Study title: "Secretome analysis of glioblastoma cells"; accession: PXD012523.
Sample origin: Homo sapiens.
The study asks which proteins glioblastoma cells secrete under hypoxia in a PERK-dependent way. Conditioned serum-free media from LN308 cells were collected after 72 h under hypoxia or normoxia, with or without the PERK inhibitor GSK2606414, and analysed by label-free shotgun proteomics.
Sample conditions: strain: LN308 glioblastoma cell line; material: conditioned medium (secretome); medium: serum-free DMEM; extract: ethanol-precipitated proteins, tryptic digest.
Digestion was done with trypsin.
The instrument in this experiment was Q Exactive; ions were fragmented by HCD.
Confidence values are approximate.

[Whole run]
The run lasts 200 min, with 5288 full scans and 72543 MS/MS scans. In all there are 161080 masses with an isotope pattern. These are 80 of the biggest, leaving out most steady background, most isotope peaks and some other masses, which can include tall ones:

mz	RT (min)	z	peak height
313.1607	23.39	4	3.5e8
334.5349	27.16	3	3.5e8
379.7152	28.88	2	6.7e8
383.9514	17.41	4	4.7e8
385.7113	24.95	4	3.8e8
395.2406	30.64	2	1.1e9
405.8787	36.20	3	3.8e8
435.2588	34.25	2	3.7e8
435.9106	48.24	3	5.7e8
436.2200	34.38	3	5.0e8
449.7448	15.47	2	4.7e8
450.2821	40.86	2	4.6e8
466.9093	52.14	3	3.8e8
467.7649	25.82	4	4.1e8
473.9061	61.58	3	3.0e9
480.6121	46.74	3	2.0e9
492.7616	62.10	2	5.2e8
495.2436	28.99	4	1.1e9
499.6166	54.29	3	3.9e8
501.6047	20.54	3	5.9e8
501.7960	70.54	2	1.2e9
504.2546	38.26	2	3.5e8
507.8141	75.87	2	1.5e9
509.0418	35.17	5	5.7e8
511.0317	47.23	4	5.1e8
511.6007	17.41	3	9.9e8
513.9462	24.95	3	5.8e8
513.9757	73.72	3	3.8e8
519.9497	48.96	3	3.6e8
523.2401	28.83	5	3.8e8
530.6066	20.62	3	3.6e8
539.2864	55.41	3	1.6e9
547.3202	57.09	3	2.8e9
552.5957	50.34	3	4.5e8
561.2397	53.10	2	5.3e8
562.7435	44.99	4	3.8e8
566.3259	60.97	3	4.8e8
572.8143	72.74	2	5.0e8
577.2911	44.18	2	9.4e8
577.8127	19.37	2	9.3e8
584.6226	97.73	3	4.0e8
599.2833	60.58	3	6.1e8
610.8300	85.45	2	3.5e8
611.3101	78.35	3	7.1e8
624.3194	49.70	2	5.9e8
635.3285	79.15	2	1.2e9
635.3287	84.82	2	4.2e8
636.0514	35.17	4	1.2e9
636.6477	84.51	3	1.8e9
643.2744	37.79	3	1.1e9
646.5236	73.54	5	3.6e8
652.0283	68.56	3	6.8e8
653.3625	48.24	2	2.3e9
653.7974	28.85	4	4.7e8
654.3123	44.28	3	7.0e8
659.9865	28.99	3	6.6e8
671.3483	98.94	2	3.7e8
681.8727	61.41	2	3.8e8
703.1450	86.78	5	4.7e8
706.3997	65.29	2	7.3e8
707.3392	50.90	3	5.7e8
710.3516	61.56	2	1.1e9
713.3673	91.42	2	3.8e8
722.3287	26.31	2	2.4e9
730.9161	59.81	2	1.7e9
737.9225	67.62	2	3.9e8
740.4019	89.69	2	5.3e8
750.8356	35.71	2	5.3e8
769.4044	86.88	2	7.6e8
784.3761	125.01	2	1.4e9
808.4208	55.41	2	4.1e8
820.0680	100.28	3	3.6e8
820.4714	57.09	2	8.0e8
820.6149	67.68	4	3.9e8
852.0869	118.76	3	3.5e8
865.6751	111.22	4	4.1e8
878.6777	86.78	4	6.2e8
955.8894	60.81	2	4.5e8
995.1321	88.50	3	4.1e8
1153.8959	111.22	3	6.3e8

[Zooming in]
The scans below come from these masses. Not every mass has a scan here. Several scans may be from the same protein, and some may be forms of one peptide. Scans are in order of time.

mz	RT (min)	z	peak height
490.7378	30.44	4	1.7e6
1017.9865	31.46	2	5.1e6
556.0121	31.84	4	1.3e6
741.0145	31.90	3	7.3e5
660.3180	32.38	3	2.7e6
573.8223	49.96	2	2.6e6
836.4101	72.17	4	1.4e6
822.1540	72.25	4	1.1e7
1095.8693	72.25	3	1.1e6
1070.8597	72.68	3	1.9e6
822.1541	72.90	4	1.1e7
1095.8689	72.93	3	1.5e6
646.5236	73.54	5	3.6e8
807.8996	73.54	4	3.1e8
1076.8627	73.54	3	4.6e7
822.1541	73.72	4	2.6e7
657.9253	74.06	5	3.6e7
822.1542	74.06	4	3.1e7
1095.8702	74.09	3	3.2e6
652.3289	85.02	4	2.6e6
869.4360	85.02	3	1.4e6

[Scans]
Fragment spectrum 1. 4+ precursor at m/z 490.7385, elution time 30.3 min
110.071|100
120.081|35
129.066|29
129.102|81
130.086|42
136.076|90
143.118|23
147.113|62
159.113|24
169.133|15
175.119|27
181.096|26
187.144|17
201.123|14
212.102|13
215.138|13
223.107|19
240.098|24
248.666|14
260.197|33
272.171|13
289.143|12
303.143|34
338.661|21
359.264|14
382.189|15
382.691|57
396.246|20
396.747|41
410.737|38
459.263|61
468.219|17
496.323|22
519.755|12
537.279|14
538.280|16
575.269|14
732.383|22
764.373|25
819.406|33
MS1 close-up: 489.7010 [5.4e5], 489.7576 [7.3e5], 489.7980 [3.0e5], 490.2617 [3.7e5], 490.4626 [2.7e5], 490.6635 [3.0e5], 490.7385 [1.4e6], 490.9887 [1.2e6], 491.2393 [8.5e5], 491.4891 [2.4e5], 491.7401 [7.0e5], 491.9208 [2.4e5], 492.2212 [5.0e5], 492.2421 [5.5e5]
Fragment matches: y1 +K at 147.113; y2 +L at 260.197; y3 +V at 359.264; y4 +H at 496.323; y4²⁺ at 248.666; y9²⁺ at 519.755; y1-H2O at 129.102; y1-NH3 at 130.086; y10-H2O²⁺ at 575.269; b2-NH3 at 240.098; b4-H2O at 468.219; b5-H2O²⁺ at 303.143; b6-H2O²⁺ at 338.661; immonium H at 110.071
Putative peptide: QQTQHAVEGD(-18.01)C(+57.02)DIHVLK, probability 0.20 or QQTQHAVEGDC(+57.02)D(-18.01)IHVLK, probability 0.20 or something unlisted, probability 0.60
Too few site-determining ions to place the modification firmly.
From: Alpha-2-HS-glycoprotein (AHSG, P12763, Bos taurus), a common contaminant, if the peptide is right

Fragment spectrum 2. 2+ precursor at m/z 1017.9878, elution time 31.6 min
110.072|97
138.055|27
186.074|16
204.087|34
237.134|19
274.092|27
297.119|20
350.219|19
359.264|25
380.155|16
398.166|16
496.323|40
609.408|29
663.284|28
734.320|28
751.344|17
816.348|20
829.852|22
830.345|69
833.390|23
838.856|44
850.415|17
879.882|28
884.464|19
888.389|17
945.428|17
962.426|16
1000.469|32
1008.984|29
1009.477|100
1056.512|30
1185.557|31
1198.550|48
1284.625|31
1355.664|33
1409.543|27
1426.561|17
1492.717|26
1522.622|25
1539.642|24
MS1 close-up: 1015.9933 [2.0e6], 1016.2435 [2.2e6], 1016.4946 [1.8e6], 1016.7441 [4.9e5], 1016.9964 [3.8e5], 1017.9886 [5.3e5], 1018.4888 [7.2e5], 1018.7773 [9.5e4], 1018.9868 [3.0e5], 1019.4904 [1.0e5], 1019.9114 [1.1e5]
Fragment matches: no ion series assigned
Putative peptide: unidentified

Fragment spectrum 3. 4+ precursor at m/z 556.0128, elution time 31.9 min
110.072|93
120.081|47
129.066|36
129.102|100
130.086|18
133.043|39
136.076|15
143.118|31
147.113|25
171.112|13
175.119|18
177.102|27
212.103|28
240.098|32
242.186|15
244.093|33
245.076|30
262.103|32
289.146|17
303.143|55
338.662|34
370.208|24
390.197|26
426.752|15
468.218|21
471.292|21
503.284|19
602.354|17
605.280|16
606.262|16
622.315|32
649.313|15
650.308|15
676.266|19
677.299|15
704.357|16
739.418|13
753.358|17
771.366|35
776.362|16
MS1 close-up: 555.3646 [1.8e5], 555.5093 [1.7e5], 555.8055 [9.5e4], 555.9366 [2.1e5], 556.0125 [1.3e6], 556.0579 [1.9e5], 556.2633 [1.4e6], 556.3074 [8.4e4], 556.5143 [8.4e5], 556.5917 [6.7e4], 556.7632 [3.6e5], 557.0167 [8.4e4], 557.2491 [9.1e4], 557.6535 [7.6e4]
Fragment matches: y2 +QD at 262.103; y3 +K at 390.197; y4 +L at 503.284; y5 +V at 602.354; y6 +H at 739.418; y6²⁺ at 370.208; y7²⁺ +I at 426.752; y11²⁺ at 650.308; y2-H2O at 244.093; y2-NH3 at 245.076; b2-NH3 at 240.098; b4-H2O at 468.218; b5-H2O at 605.280; b5-NH3 at 606.262; b5-H2O²⁺ at 303.143; b6-NH3 at 677.299; b6-H2O²⁺ at 338.662; b7-NH3 at 776.362; b12-H2O²⁺ at 676.266; AV-CO internal at 143.118; AV internal at 171.112; LK internal at 242.186; immonium H at 110.072; immonium C(cam) at 133.043
Putative peptide: QQTQHAVEGDC(+57.02)DIHVLKQD, probability 0.90
From: Alpha-2-HS-glycoprotein (AHSG, P12763, Bos taurus), a common contaminant

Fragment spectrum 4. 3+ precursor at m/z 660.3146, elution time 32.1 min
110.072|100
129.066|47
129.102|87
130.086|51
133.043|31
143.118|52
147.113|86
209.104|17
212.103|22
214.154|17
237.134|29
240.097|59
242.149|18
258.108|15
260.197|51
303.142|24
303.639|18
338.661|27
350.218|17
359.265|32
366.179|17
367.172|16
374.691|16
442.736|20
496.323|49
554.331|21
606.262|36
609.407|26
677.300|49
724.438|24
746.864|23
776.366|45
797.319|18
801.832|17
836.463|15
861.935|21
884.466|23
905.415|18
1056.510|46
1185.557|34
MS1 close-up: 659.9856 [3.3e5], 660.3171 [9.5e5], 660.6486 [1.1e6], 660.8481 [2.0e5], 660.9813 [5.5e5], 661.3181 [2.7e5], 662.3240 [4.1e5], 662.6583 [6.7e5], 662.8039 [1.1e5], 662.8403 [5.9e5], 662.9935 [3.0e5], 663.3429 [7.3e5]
Fragment matches: y1 +K at 147.113; y2 +L at 260.197; y3 +V at 359.265; y4 +H at 496.323; y5 +I at 609.407; y6 +D at 724.438; y7 +C(+57.02) at 884.466; y7²⁺ at 442.736; y9 +GD at 1056.510; y10 +E at 1185.557; y13²⁺ +HAV at 746.864; b2 +QQ(+0.98) at 258.108; y1-H2O at 129.102; y1-NH3 at 130.086; b2-H2O at 240.097; b5-H2O at 606.262; b6-H2O at 677.300; b7-H2O at 776.366; b8-H2O at 905.415; b14-H2O²⁺ at 801.832; HA internal at 209.104; HV internal at 237.134; IHV internal at 350.218; DIH internal at 366.179; TQH internal at 367.172; immonium H at 110.072; immonium C(cam) at 133.043
Putative peptide: QQ(+0.98)TQHAVEGDC(+57.02)DIHVLK, probability 0.55 or Q(+0.98)QTQHAVEGDC(+57.02)DIHVLK, probability 0.35 or QQTQ(+0.98)HAVEGDC(+57.02)DIHVLK, probability 0.05
Too few site-determining ions to place the modification firmly.
From: Alpha-2-HS-glycoprotein (AHSG, P12763, Bos taurus), a common contaminant

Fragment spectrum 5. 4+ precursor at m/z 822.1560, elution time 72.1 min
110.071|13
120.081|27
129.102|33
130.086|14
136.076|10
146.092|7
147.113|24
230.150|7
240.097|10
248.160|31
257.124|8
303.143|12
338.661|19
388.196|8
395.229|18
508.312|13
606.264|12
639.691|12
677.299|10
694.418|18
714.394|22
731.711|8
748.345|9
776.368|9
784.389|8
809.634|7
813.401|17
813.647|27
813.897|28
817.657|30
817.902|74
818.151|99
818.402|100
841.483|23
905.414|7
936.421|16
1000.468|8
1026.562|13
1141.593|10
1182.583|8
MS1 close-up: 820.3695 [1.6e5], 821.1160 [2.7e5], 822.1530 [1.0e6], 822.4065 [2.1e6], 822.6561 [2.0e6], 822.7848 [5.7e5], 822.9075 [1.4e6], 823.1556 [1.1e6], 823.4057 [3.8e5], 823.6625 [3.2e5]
Fragment matches: y1 +K at 147.113; y2 +T at 248.160; y3 +F at 395.229; y4 +L at 508.312; y6 +SV at 694.418; y7 +F at 841.483; y9 +GQ at 1026.562; y10 +D at 1141.593; y16³⁺ at 639.691; y20²⁺ at 1182.583; b2 +QQ at 257.124; y1-H2O at 129.102; y1-NH3 at 130.086; y2-H2O at 230.150; b2-NH3 at 240.097; b5-NH3 at 606.264; b5-H2O²⁺ at 303.143; b6-NH3 at 677.299; b6-H2O²⁺ at 338.661; b7-NH3 at 776.368; b7-H2O²⁺ at 388.196; b8-NH3 at 905.414; b16-NH3²⁺ at 936.421; b17-NH3²⁺ at 1000.468; parent-H2O⁴⁺ at 817.657; parent-NH3⁴⁺ at 817.902; immonium H at 110.071; immonium F at 120.081; parent-NH3⁴⁺ iso1 at 818.151; parent-NH3⁴⁺ iso2 at 818.402
Putative peptide: QQTQHAVEGDC(+57.02)DIH(+57.02)VLKQDGQFSVLFTK, probability 0.25 or QQTQHAVEGDC(+57.02)DIHVLK(+57.02)QDGQFSVLFTK, probability 0.10 or something unlisted, probability 0.65
Too few site-determining ions to place the modification firmly.
From: Alpha-2-HS-glycoprotein (AHSG, P12763, Bos taurus), a common contaminant, if the peptide is right

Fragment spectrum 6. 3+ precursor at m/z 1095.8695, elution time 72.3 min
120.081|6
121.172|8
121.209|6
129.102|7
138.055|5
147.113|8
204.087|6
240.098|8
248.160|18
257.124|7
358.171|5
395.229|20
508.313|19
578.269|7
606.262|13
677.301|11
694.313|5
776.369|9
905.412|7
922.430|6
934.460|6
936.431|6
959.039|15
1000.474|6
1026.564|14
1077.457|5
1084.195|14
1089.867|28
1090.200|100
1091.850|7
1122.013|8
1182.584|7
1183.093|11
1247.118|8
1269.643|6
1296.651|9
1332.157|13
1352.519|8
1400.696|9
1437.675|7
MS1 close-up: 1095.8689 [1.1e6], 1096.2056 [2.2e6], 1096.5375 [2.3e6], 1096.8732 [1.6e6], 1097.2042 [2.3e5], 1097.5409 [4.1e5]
Fragment matches: y1 +K at 147.113; y2 +T at 248.160; y3 +F at 395.229; y4 +L at 508.313; y9 at 1026.564; y11 +QD at 1269.643; y16²⁺ at 959.039; y20²⁺ at 1182.584; y21²⁺ +E at 1247.118; y22²⁺ +V at 1296.651; y23²⁺ +A at 1332.157; y24²⁺ +H at 1400.696; b2 +QQ at 257.124; b3 +T at 358.171; b8 at 922.430; y1-H2O at 129.102; b2-NH3 at 240.098; b5-NH3 at 606.262; b6-NH3 at 677.301; b7-NH3 at 776.369; b8-NH3 at 905.412; b10-NH3 at 1077.457; b12-NH3 at 1352.519; b16-NH3²⁺ at 936.431; b17-NH3²⁺ at 1000.474; b19-NH3²⁺ at 1122.013; b25-NH3²⁺ at 1437.675; parent-H2O³⁺ at 1089.867; parent-NH3³⁺ at 1090.200; immonium F at 120.081; y20²⁺ iso1 at 1183.093
Putative peptide: QQTQHAVEGDC(+57.02)DIH(+57.02)VLKQDGQFSVLFTK, probability 0.55 or QQTQHAVEGDC(+57.02)DIHVLK(+57.02)QDGQFSVLFTK, probability 0.15 or something unlisted, probability 0.30
Too few site-determining ions to place the modification firmly.
From: Alpha-2-HS-glycoprotein (AHSG, P12763, Bos taurus), a common contaminant, if the peptide is right

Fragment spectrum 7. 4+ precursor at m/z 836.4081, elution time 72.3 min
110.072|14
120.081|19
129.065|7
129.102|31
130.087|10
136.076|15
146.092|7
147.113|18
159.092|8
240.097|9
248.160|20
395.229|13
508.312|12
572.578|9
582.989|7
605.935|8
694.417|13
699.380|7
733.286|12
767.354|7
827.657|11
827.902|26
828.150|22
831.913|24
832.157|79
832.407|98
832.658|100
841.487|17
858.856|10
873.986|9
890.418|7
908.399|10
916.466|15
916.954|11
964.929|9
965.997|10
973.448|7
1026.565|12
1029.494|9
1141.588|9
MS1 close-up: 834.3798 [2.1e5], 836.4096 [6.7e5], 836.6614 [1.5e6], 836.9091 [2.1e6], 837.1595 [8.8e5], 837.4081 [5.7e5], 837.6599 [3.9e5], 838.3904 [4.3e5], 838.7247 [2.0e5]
Fragment matches: no ion series assigned
Putative peptide: unidentified

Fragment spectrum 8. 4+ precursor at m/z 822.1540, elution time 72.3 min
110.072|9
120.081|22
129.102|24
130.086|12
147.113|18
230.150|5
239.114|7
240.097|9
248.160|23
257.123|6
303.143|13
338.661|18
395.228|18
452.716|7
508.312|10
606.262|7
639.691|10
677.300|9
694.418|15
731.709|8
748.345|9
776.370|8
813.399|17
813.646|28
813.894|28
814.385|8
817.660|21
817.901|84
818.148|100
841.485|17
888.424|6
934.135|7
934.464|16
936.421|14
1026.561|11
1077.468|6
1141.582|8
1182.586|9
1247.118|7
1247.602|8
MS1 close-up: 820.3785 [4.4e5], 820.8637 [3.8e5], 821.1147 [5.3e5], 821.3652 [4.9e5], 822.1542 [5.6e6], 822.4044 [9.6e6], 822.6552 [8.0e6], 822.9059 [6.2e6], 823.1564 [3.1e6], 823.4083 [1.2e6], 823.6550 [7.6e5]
Fragment matches: y1 +K at 147.113; y2 +T at 248.160; y3 +F at 395.228; y4 +L at 508.312; y6 +SV at 694.418; y7 +F at 841.485; y9 +GQ at 1026.561; y10 +D at 1141.582; y16³⁺ at 639.691; y20²⁺ at 1182.586; y21²⁺ +E at 1247.118; y24³⁺ +HAV at 934.135; b2 +QQ at 257.123; y1-H2O at 129.102; y1-NH3 at 130.086; y2-H2O at 230.150; b2-H2O at 239.114; b2-NH3 at 240.097; b5-NH3 at 606.262; b5-H2O²⁺ at 303.143; b6-NH3 at 677.300; b6-H2O²⁺ at 338.661; b7-NH3 at 776.370; b8-H2O²⁺ at 452.716; b10-NH3 at 1077.468; b16-NH3²⁺ at 936.421; parent-NH3⁴⁺ at 817.901; immonium H at 110.072; immonium F at 120.081; parent-NH3⁴⁺ iso1 at 818.148; y24³⁺ iso1 at 934.464
Putative peptide: QQTQHAVEGDC(+57.02)DIH(+57.02)VLKQDGQFSVLFTK, probability 0.25 or QQTQHAVEGDC(+57.02)DIHVLK(+57.02)QDGQFSVLFTK, probability 0.05 or something unlisted, probability 0.70
Too few site-determining ions to place the modification firmly.
From: Alpha-2-HS-glycoprotein (AHSG, P12763, Bos taurus), a common contaminant, if the peptide is right

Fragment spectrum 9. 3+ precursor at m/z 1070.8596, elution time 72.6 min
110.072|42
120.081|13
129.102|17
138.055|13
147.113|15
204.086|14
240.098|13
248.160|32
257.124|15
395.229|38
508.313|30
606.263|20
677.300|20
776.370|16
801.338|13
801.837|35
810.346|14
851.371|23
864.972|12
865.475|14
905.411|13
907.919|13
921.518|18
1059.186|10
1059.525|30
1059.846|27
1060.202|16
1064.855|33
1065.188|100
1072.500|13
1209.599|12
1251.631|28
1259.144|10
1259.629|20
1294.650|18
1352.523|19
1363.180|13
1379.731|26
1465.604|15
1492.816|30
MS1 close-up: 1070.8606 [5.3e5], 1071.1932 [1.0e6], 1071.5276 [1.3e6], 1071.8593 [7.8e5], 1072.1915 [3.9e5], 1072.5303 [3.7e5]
Relative to scan 3, the neutral mass is about 989.53 Da heavier. Shifted by that mass, divided by the ion's charge: that scan's y2 to 1251.631 (y11 here), y3 to 1379.731 (y12 here), y4 to 1492.816 (y13 here), y6²⁺ to 864.972 (y15²⁺ here), y7²⁺ to 921.518 (y16²⁺ here).
Fragment matches: y1 +K at 147.113; y2 +T at 248.160; y3 +F at 395.229; y4 +L at 508.313; y11 at 1251.631; y12 +K at 1379.731; y13 +L at 1492.816; y15²⁺ +HV at 864.972; y16²⁺ +I at 921.518; y21²⁺ at 1209.599; y23²⁺ +AV at 1294.650; y24²⁺ +H at 1363.180; b2 +QQ at 257.124; b14²⁺ at 810.346; y1-H2O at 129.102; b2-NH3 at 240.098; b5-NH3 at 606.263; b6-NH3 at 677.300; b7-NH3 at 776.370; b8-NH3 at 905.411; b12-NH3 at 1352.523; b13-NH3 at 1465.604; b14-H2O²⁺ at 801.338; b14-NH3²⁺ at 801.837; b15-NH3²⁺ at 851.371; parent-H2O³⁺ at 1064.855; parent-NH3³⁺ at 1065.188; immonium H at 110.072; immonium F at 120.081; y15²⁺ iso1 at 865.475
Putative peptide: QQTQHAVEGDC(+57.02)DIHVLKQD(-18.01)GQFSVLFTK, probability 0.75 or something unlisted, probability 0.25
From: Alpha-2-HS-glycoprotein (AHSG, P12763, Bos taurus), a common contaminant, if the peptide is right

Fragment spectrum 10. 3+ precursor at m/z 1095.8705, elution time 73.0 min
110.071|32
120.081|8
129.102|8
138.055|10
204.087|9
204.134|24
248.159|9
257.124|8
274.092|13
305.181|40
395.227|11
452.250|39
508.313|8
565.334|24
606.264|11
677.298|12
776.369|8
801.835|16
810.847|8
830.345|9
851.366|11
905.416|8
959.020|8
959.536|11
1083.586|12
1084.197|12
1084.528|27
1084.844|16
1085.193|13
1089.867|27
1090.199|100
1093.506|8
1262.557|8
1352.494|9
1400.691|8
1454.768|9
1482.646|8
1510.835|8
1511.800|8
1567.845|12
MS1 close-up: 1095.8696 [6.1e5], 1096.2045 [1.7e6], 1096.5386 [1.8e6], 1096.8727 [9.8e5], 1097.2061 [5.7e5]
Fragment matches: no ion series assigned
Putative peptide: unknown

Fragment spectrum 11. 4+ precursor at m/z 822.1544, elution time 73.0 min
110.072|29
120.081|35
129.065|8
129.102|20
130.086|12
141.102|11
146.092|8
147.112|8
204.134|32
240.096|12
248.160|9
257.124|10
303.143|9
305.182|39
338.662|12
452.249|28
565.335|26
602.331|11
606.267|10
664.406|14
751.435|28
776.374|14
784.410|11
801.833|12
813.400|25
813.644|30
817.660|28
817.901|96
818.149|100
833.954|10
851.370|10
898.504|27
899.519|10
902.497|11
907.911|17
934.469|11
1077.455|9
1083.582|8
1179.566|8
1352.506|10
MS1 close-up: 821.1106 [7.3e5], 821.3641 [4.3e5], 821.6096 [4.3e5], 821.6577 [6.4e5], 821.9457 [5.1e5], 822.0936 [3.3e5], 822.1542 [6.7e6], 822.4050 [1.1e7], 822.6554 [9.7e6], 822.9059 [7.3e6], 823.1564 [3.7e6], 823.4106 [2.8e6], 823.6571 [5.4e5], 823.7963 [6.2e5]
Fragment matches: no ion series assigned
Putative peptide: no reliable match

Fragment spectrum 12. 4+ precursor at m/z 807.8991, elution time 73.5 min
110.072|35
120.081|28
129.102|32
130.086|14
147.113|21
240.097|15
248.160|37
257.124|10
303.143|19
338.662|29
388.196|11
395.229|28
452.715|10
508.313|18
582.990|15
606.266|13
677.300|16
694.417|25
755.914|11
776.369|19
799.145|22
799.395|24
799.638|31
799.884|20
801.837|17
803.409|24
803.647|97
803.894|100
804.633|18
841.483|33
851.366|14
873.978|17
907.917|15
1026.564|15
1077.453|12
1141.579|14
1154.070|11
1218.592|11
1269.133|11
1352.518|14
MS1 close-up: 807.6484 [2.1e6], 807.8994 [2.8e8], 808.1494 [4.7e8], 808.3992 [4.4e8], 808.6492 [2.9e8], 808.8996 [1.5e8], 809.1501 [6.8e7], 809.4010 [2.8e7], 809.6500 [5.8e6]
Fragment matches: y1 +K at 147.113; y2 +T at 248.160; y3 +F at 395.229; y4 +L at 508.313; y6 +SV at 694.417; y7 +F at 841.483; y9 +GQ at 1026.564; y10 +D at 1141.579; y13²⁺ +LKQ at 755.914; y15²⁺ +HV at 873.978; y15³⁺ at 582.990; y20²⁺ at 1154.070; y21²⁺ +E at 1218.592; b2 +QQ at 257.124; y1-H2O at 129.102; y1-NH3 at 130.086; b2-NH3 at 240.097; b5-NH3 at 606.266; b5-H2O²⁺ at 303.143; b6-NH3 at 677.300; b6-H2O²⁺ at 338.662; b7-NH3 at 776.369; b7-H2O²⁺ at 388.196; b8-H2O²⁺ at 452.715; b10-NH3 at 1077.453; b12-NH3 at 1352.518; b14-NH3²⁺ at 801.837; b15-NH3²⁺ at 851.366; b16-NH3²⁺ at 907.917; parent-NH3⁴⁺ at 803.647; immonium H at 110.072; immonium F at 120.081; parent-NH3⁴⁺ iso1 at 803.894
Putative peptide: QQTQHAVEGDC(+57.02)DIHVLKQDGQFSVLFTK, probability 0.90
From: Alpha-2-HS-glycoprotein (AHSG, P12763, Bos taurus), a common contaminant

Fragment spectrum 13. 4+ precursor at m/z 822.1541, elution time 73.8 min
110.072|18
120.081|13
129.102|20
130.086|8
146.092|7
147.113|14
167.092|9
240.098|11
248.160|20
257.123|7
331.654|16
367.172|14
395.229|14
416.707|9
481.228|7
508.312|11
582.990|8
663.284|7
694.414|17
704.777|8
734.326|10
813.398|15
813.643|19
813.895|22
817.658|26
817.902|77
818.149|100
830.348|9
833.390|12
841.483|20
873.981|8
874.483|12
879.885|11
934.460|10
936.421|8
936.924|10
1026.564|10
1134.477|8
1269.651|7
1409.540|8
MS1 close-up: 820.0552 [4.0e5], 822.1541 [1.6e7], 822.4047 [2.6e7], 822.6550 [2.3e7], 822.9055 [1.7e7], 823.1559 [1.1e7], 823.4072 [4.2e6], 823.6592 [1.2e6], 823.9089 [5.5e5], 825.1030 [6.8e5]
Fragment matches: y1 +K at 147.113; y2 +T at 248.160; y3 +F at 395.229; y4 +L at 508.312; y6 +SV at 694.414; y7 +F at 841.483; y9 +GQ at 1026.564; y11 +QD at 1269.651; y15²⁺ at 873.981; y15³⁺ at 582.990; b2 +QQ at 257.123; y1-H2O at 129.102; y1-NH3 at 130.086; b2-NH3 at 240.098; b5-NH3 at 663.284; b5-H2O²⁺ at 331.654; b6-NH3 at 734.326; b6-H2O²⁺ at 367.172; b7-NH3 at 833.390; b7-H2O²⁺ at 416.707; b8-H2O²⁺ at 481.228; b10-NH3 at 1134.477; b12-NH3 at 1409.540; b12-H2O²⁺ at 704.777; b14-NH3²⁺ at 830.348; b15-NH3²⁺ at 879.885; b16-NH3²⁺ at 936.421; parent-H2O⁴⁺ at 817.658; parent-NH3⁴⁺ at 817.902; immonium H at 110.072; immonium F at 120.081; parent-NH3⁴⁺ iso1 at 818.149; y15²⁺ iso1 at 874.483; b16-NH3²⁺ iso1 at 936.924
Putative peptide: QQTQH(+57.02)AVEGDC(+57.02)DIHVLKQDGQFSVLFTK, probability 0.35 or something unlisted, probability 0.65
From: Alpha-2-HS-glycoprotein (AHSG, P12763, Bos taurus), a common contaminant, if the peptide is right

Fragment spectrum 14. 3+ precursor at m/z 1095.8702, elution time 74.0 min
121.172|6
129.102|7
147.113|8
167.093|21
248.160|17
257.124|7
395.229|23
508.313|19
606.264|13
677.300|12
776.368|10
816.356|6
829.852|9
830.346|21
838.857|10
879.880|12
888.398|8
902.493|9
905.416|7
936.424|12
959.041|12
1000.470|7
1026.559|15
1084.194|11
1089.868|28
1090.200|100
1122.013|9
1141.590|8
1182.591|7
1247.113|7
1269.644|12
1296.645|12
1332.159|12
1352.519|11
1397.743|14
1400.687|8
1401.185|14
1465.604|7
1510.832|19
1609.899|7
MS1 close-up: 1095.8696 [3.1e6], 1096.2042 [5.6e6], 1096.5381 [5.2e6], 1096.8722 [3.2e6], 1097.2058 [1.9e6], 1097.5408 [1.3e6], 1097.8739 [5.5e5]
Against scan 12, this peptide measures about 57.02 Da heavier. The peaks in common include that scan's b2, y1, y2, y3, y4, y9 and y10. Moved by the same mass, divided by the ion's charge: that scan's y15²⁺ to 902.493, y20²⁺ to 1182.591, y21²⁺ to 1247.113.
Fragment matches: y1 +K at 147.113; y2 +T at 248.160; y3 +F at 395.229; y4 +L at 508.313; y9 at 1026.559; y10 +D at 1141.590; y11 +Q at 1269.644; y12 +K at 1397.743; y13 +L at 1510.832; y14 +V at 1609.899; y15²⁺ +H(+57.02) at 902.493; y16²⁺ +I at 959.041; y20²⁺ at 1182.591; y21²⁺ +E at 1247.113; y22²⁺ +V at 1296.645; y23²⁺ +A at 1332.159; y24²⁺ +H at 1400.687; b2 +QQ at 257.124; b14²⁺ at 838.857; b15²⁺ +V at 888.398; y1-H2O at 129.102; b5-NH3 at 606.264; b6-NH3 at 677.300; b7-NH3 at 776.368; b8-NH3 at 905.416; b12-NH3 at 1352.519; b13-NH3 at 1465.604; b14-H2O²⁺ at 829.852; b14-NH3²⁺ at 830.346; b15-NH3²⁺ at 879.880; b16-NH3²⁺ at 936.424; b17-NH3²⁺ at 1000.470; b19-NH3²⁺ at 1122.013; parent-H2O³⁺ at 1089.868; parent-NH3³⁺ at 1090.200; y24²⁺ iso1 at 1401.185
Putative peptide: QQTQHAVEGDC(+57.02)DIH(+57.02)VLKQDGQFSVLFTK, probability 0.90
From: Alpha-2-HS-glycoprotein (AHSG, P12763, Bos taurus), a common contaminant

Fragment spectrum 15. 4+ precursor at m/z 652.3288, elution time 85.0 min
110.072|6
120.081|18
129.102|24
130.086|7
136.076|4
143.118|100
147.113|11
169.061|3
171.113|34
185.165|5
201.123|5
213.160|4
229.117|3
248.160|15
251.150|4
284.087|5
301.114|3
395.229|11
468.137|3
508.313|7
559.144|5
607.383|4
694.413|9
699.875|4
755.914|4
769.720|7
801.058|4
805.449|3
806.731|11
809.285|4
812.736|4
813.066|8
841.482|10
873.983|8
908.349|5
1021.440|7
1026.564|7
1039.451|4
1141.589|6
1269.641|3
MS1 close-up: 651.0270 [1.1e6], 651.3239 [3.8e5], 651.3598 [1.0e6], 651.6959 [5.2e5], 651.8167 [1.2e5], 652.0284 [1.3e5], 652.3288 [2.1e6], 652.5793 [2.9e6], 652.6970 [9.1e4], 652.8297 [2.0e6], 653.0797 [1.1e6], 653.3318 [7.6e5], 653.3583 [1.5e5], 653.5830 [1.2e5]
Against scan 12, the neutral mass is about 622.28 Da lighter. Shared peaks include scan 12's y3, y4, y6, y7, y9, y10, y13²⁺ and y15²⁺.
Fragment matches: y1 +K at 147.113; y2 +T at 248.160; y3 +F at 395.229; y4 +L at 508.313; y5 +V at 607.383; y6 +S at 694.413; y7 +F at 841.482; y9 +GQ at 1026.564; y10 +D at 1141.589; y11 +Q at 1269.641; y13²⁺ +LK at 755.914; y14²⁺ +V at 805.449; y15²⁺ +H at 873.983; y20³⁺ at 769.720; y21³⁺ +E at 812.736; b2 +AV at 171.113; y1-H2O at 129.102; y1-NH3 at 130.086; a2 at 143.118; VL-CO internal at 185.165; VE-CO internal at 201.123; VL internal at 213.160; VE internal at 229.117; IH internal at 251.150; QDG internal at 301.114; immonium H at 110.072; immonium F at 120.081; y21³⁺ iso1 at 813.066
Putative peptide: AVEGDC(+57.02)DIHVLKQDGQFSVLFTK, probability 0.99
From: Alpha-2-HS-glycoprotein (AHSG, P12763, Bos taurus), a common contaminant

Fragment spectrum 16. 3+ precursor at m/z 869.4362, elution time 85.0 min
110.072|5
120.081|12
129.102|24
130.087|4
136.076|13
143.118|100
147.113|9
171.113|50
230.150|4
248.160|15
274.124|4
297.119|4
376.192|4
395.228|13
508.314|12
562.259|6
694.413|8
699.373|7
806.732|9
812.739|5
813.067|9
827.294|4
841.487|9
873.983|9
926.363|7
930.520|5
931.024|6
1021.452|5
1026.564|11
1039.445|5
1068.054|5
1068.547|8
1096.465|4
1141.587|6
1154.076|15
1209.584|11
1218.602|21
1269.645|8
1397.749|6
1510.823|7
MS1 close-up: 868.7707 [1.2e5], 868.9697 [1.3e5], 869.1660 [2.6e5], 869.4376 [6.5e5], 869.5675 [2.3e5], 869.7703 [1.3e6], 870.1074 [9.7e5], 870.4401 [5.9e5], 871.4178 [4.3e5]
Same neutral mass as scan 15, at another charge and at about the same time. The peaks in common include scan 15's y4, y6, y7, y9, y10, y11, y15²⁺ and y21³⁺.
Fragment matches: y1 +K at 147.113; y2 +T at 248.160; y3 +F at 395.228; y4 +L at 508.314; y6 +SV at 694.413; y7 +F at 841.487; y9 +GQ at 1026.564; y10 +D at 1141.587; y11 +Q at 1269.645; y12 +K at 1397.749; y12²⁺ at 699.373; y13 +L at 1510.823; y15²⁺ +HV at 873.983; y16²⁺ +I at 930.520; y18²⁺ +C(+57.02)D at 1068.054; y20²⁺ +GD at 1154.076; y21²⁺ +E at 1218.602; y21³⁺ at 812.739; b2 +AV at 171.113; b10 at 1096.465; y1-H2O at 129.102; y1-NH3 at 130.087; y2-H2O at 230.150; y21-H2O²⁺ at 1209.584; a2 at 143.118; immonium H at 110.072; immonium F at 120.081; y21³⁺ iso1 at 813.067; y16²⁺ iso1 at 931.024; y18²⁺ iso1 at 1068.547
Putative peptide: AVEGDC(+57.02)DIHVLKQDGQFSVLFTK, probability 0.99
From: Alpha-2-HS-glycoprotein (AHSG, P12763, Bos taurus), a common contaminant

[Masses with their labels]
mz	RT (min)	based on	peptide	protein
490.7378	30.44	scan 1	QQTQHAVEGD(-18.01)C(+57.02)DIHVLK (only a guess)	AHSG of Bos taurus, a contaminant, if the peptide is right
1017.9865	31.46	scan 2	unassigned	-
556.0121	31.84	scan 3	QQTQHAVEGDC(+57.02)DIHVLKQD	AHSG of Bos taurus, a contaminant
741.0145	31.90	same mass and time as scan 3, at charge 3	QQTQHAVEGDC(+57.02)DIHVLKQD	AHSG of Bos taurus, a contaminant
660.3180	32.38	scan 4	QQ(+0.98)TQHAVEGDC(+57.02)DIHVLK (site uncertain)	AHSG of Bos taurus, a contaminant
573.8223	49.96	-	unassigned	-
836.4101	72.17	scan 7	unassigned	-
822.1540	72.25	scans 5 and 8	QQTQHAVEGDC(+57.02)DIH(+57.02)VLKQDGQFSVLFTK (only a guess)	AHSG of Bos taurus, a contaminant, if the peptide is right
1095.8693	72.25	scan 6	QQTQHAVEGDC(+57.02)DIH(+57.02)VLKQDGQFSVLFTK (uncertain)	AHSG of Bos taurus, a contaminant, if the peptide is right
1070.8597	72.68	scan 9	QQTQHAVEGDC(+57.02)DIHVLKQD(-18.01)GQFSVLFTK (uncertain)	AHSG of Bos taurus, a contaminant, if the peptide is right
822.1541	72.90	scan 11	unassigned	-
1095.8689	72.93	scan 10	unassigned	-
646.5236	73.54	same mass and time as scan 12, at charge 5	QQTQHAVEGDC(+57.02)DIHVLKQDGQFSVLFTK	AHSG of Bos taurus, a contaminant
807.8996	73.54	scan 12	QQTQHAVEGDC(+57.02)DIHVLKQDGQFSVLFTK	AHSG of Bos taurus, a contaminant
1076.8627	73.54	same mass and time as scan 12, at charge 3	QQTQHAVEGDC(+57.02)DIHVLKQDGQFSVLFTK	AHSG of Bos taurus, a contaminant
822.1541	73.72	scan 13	QQTQH(+57.02)AVEGDC(+57.02)DIHVLKQDGQFSVLFTK (only a guess)	AHSG of Bos taurus, a contaminant, if the peptide is right
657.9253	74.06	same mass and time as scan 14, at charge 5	QQTQHAVEGDC(+57.02)DIH(+57.02)VLKQDGQFSVLFTK	AHSG of Bos taurus, a contaminant
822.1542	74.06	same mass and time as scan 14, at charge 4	QQTQHAVEGDC(+57.02)DIH(+57.02)VLKQDGQFSVLFTK	AHSG of Bos taurus, a contaminant
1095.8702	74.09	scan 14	QQTQHAVEGDC(+57.02)DIH(+57.02)VLKQDGQFSVLFTK	AHSG of Bos taurus, a contaminant
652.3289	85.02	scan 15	AVEGDC(+57.02)DIHVLKQDGQFSVLFTK	AHSG of Bos taurus, a contaminant
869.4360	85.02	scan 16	AVEGDC(+57.02)DIHVLKQDGQFSVLFTK	AHSG of Bos taurus, a contaminant

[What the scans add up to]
- Scans 3, 4, 12, 14, 15 and 16: 4 peptides of Alpha-2-HS-glycoprotein (AHSG, P12763, Bos taurus), a common contaminant. These scans cover residues 104-131 of its 359 residues. Scans 1, 5, 6, 8, 9 and 13 may belong here too.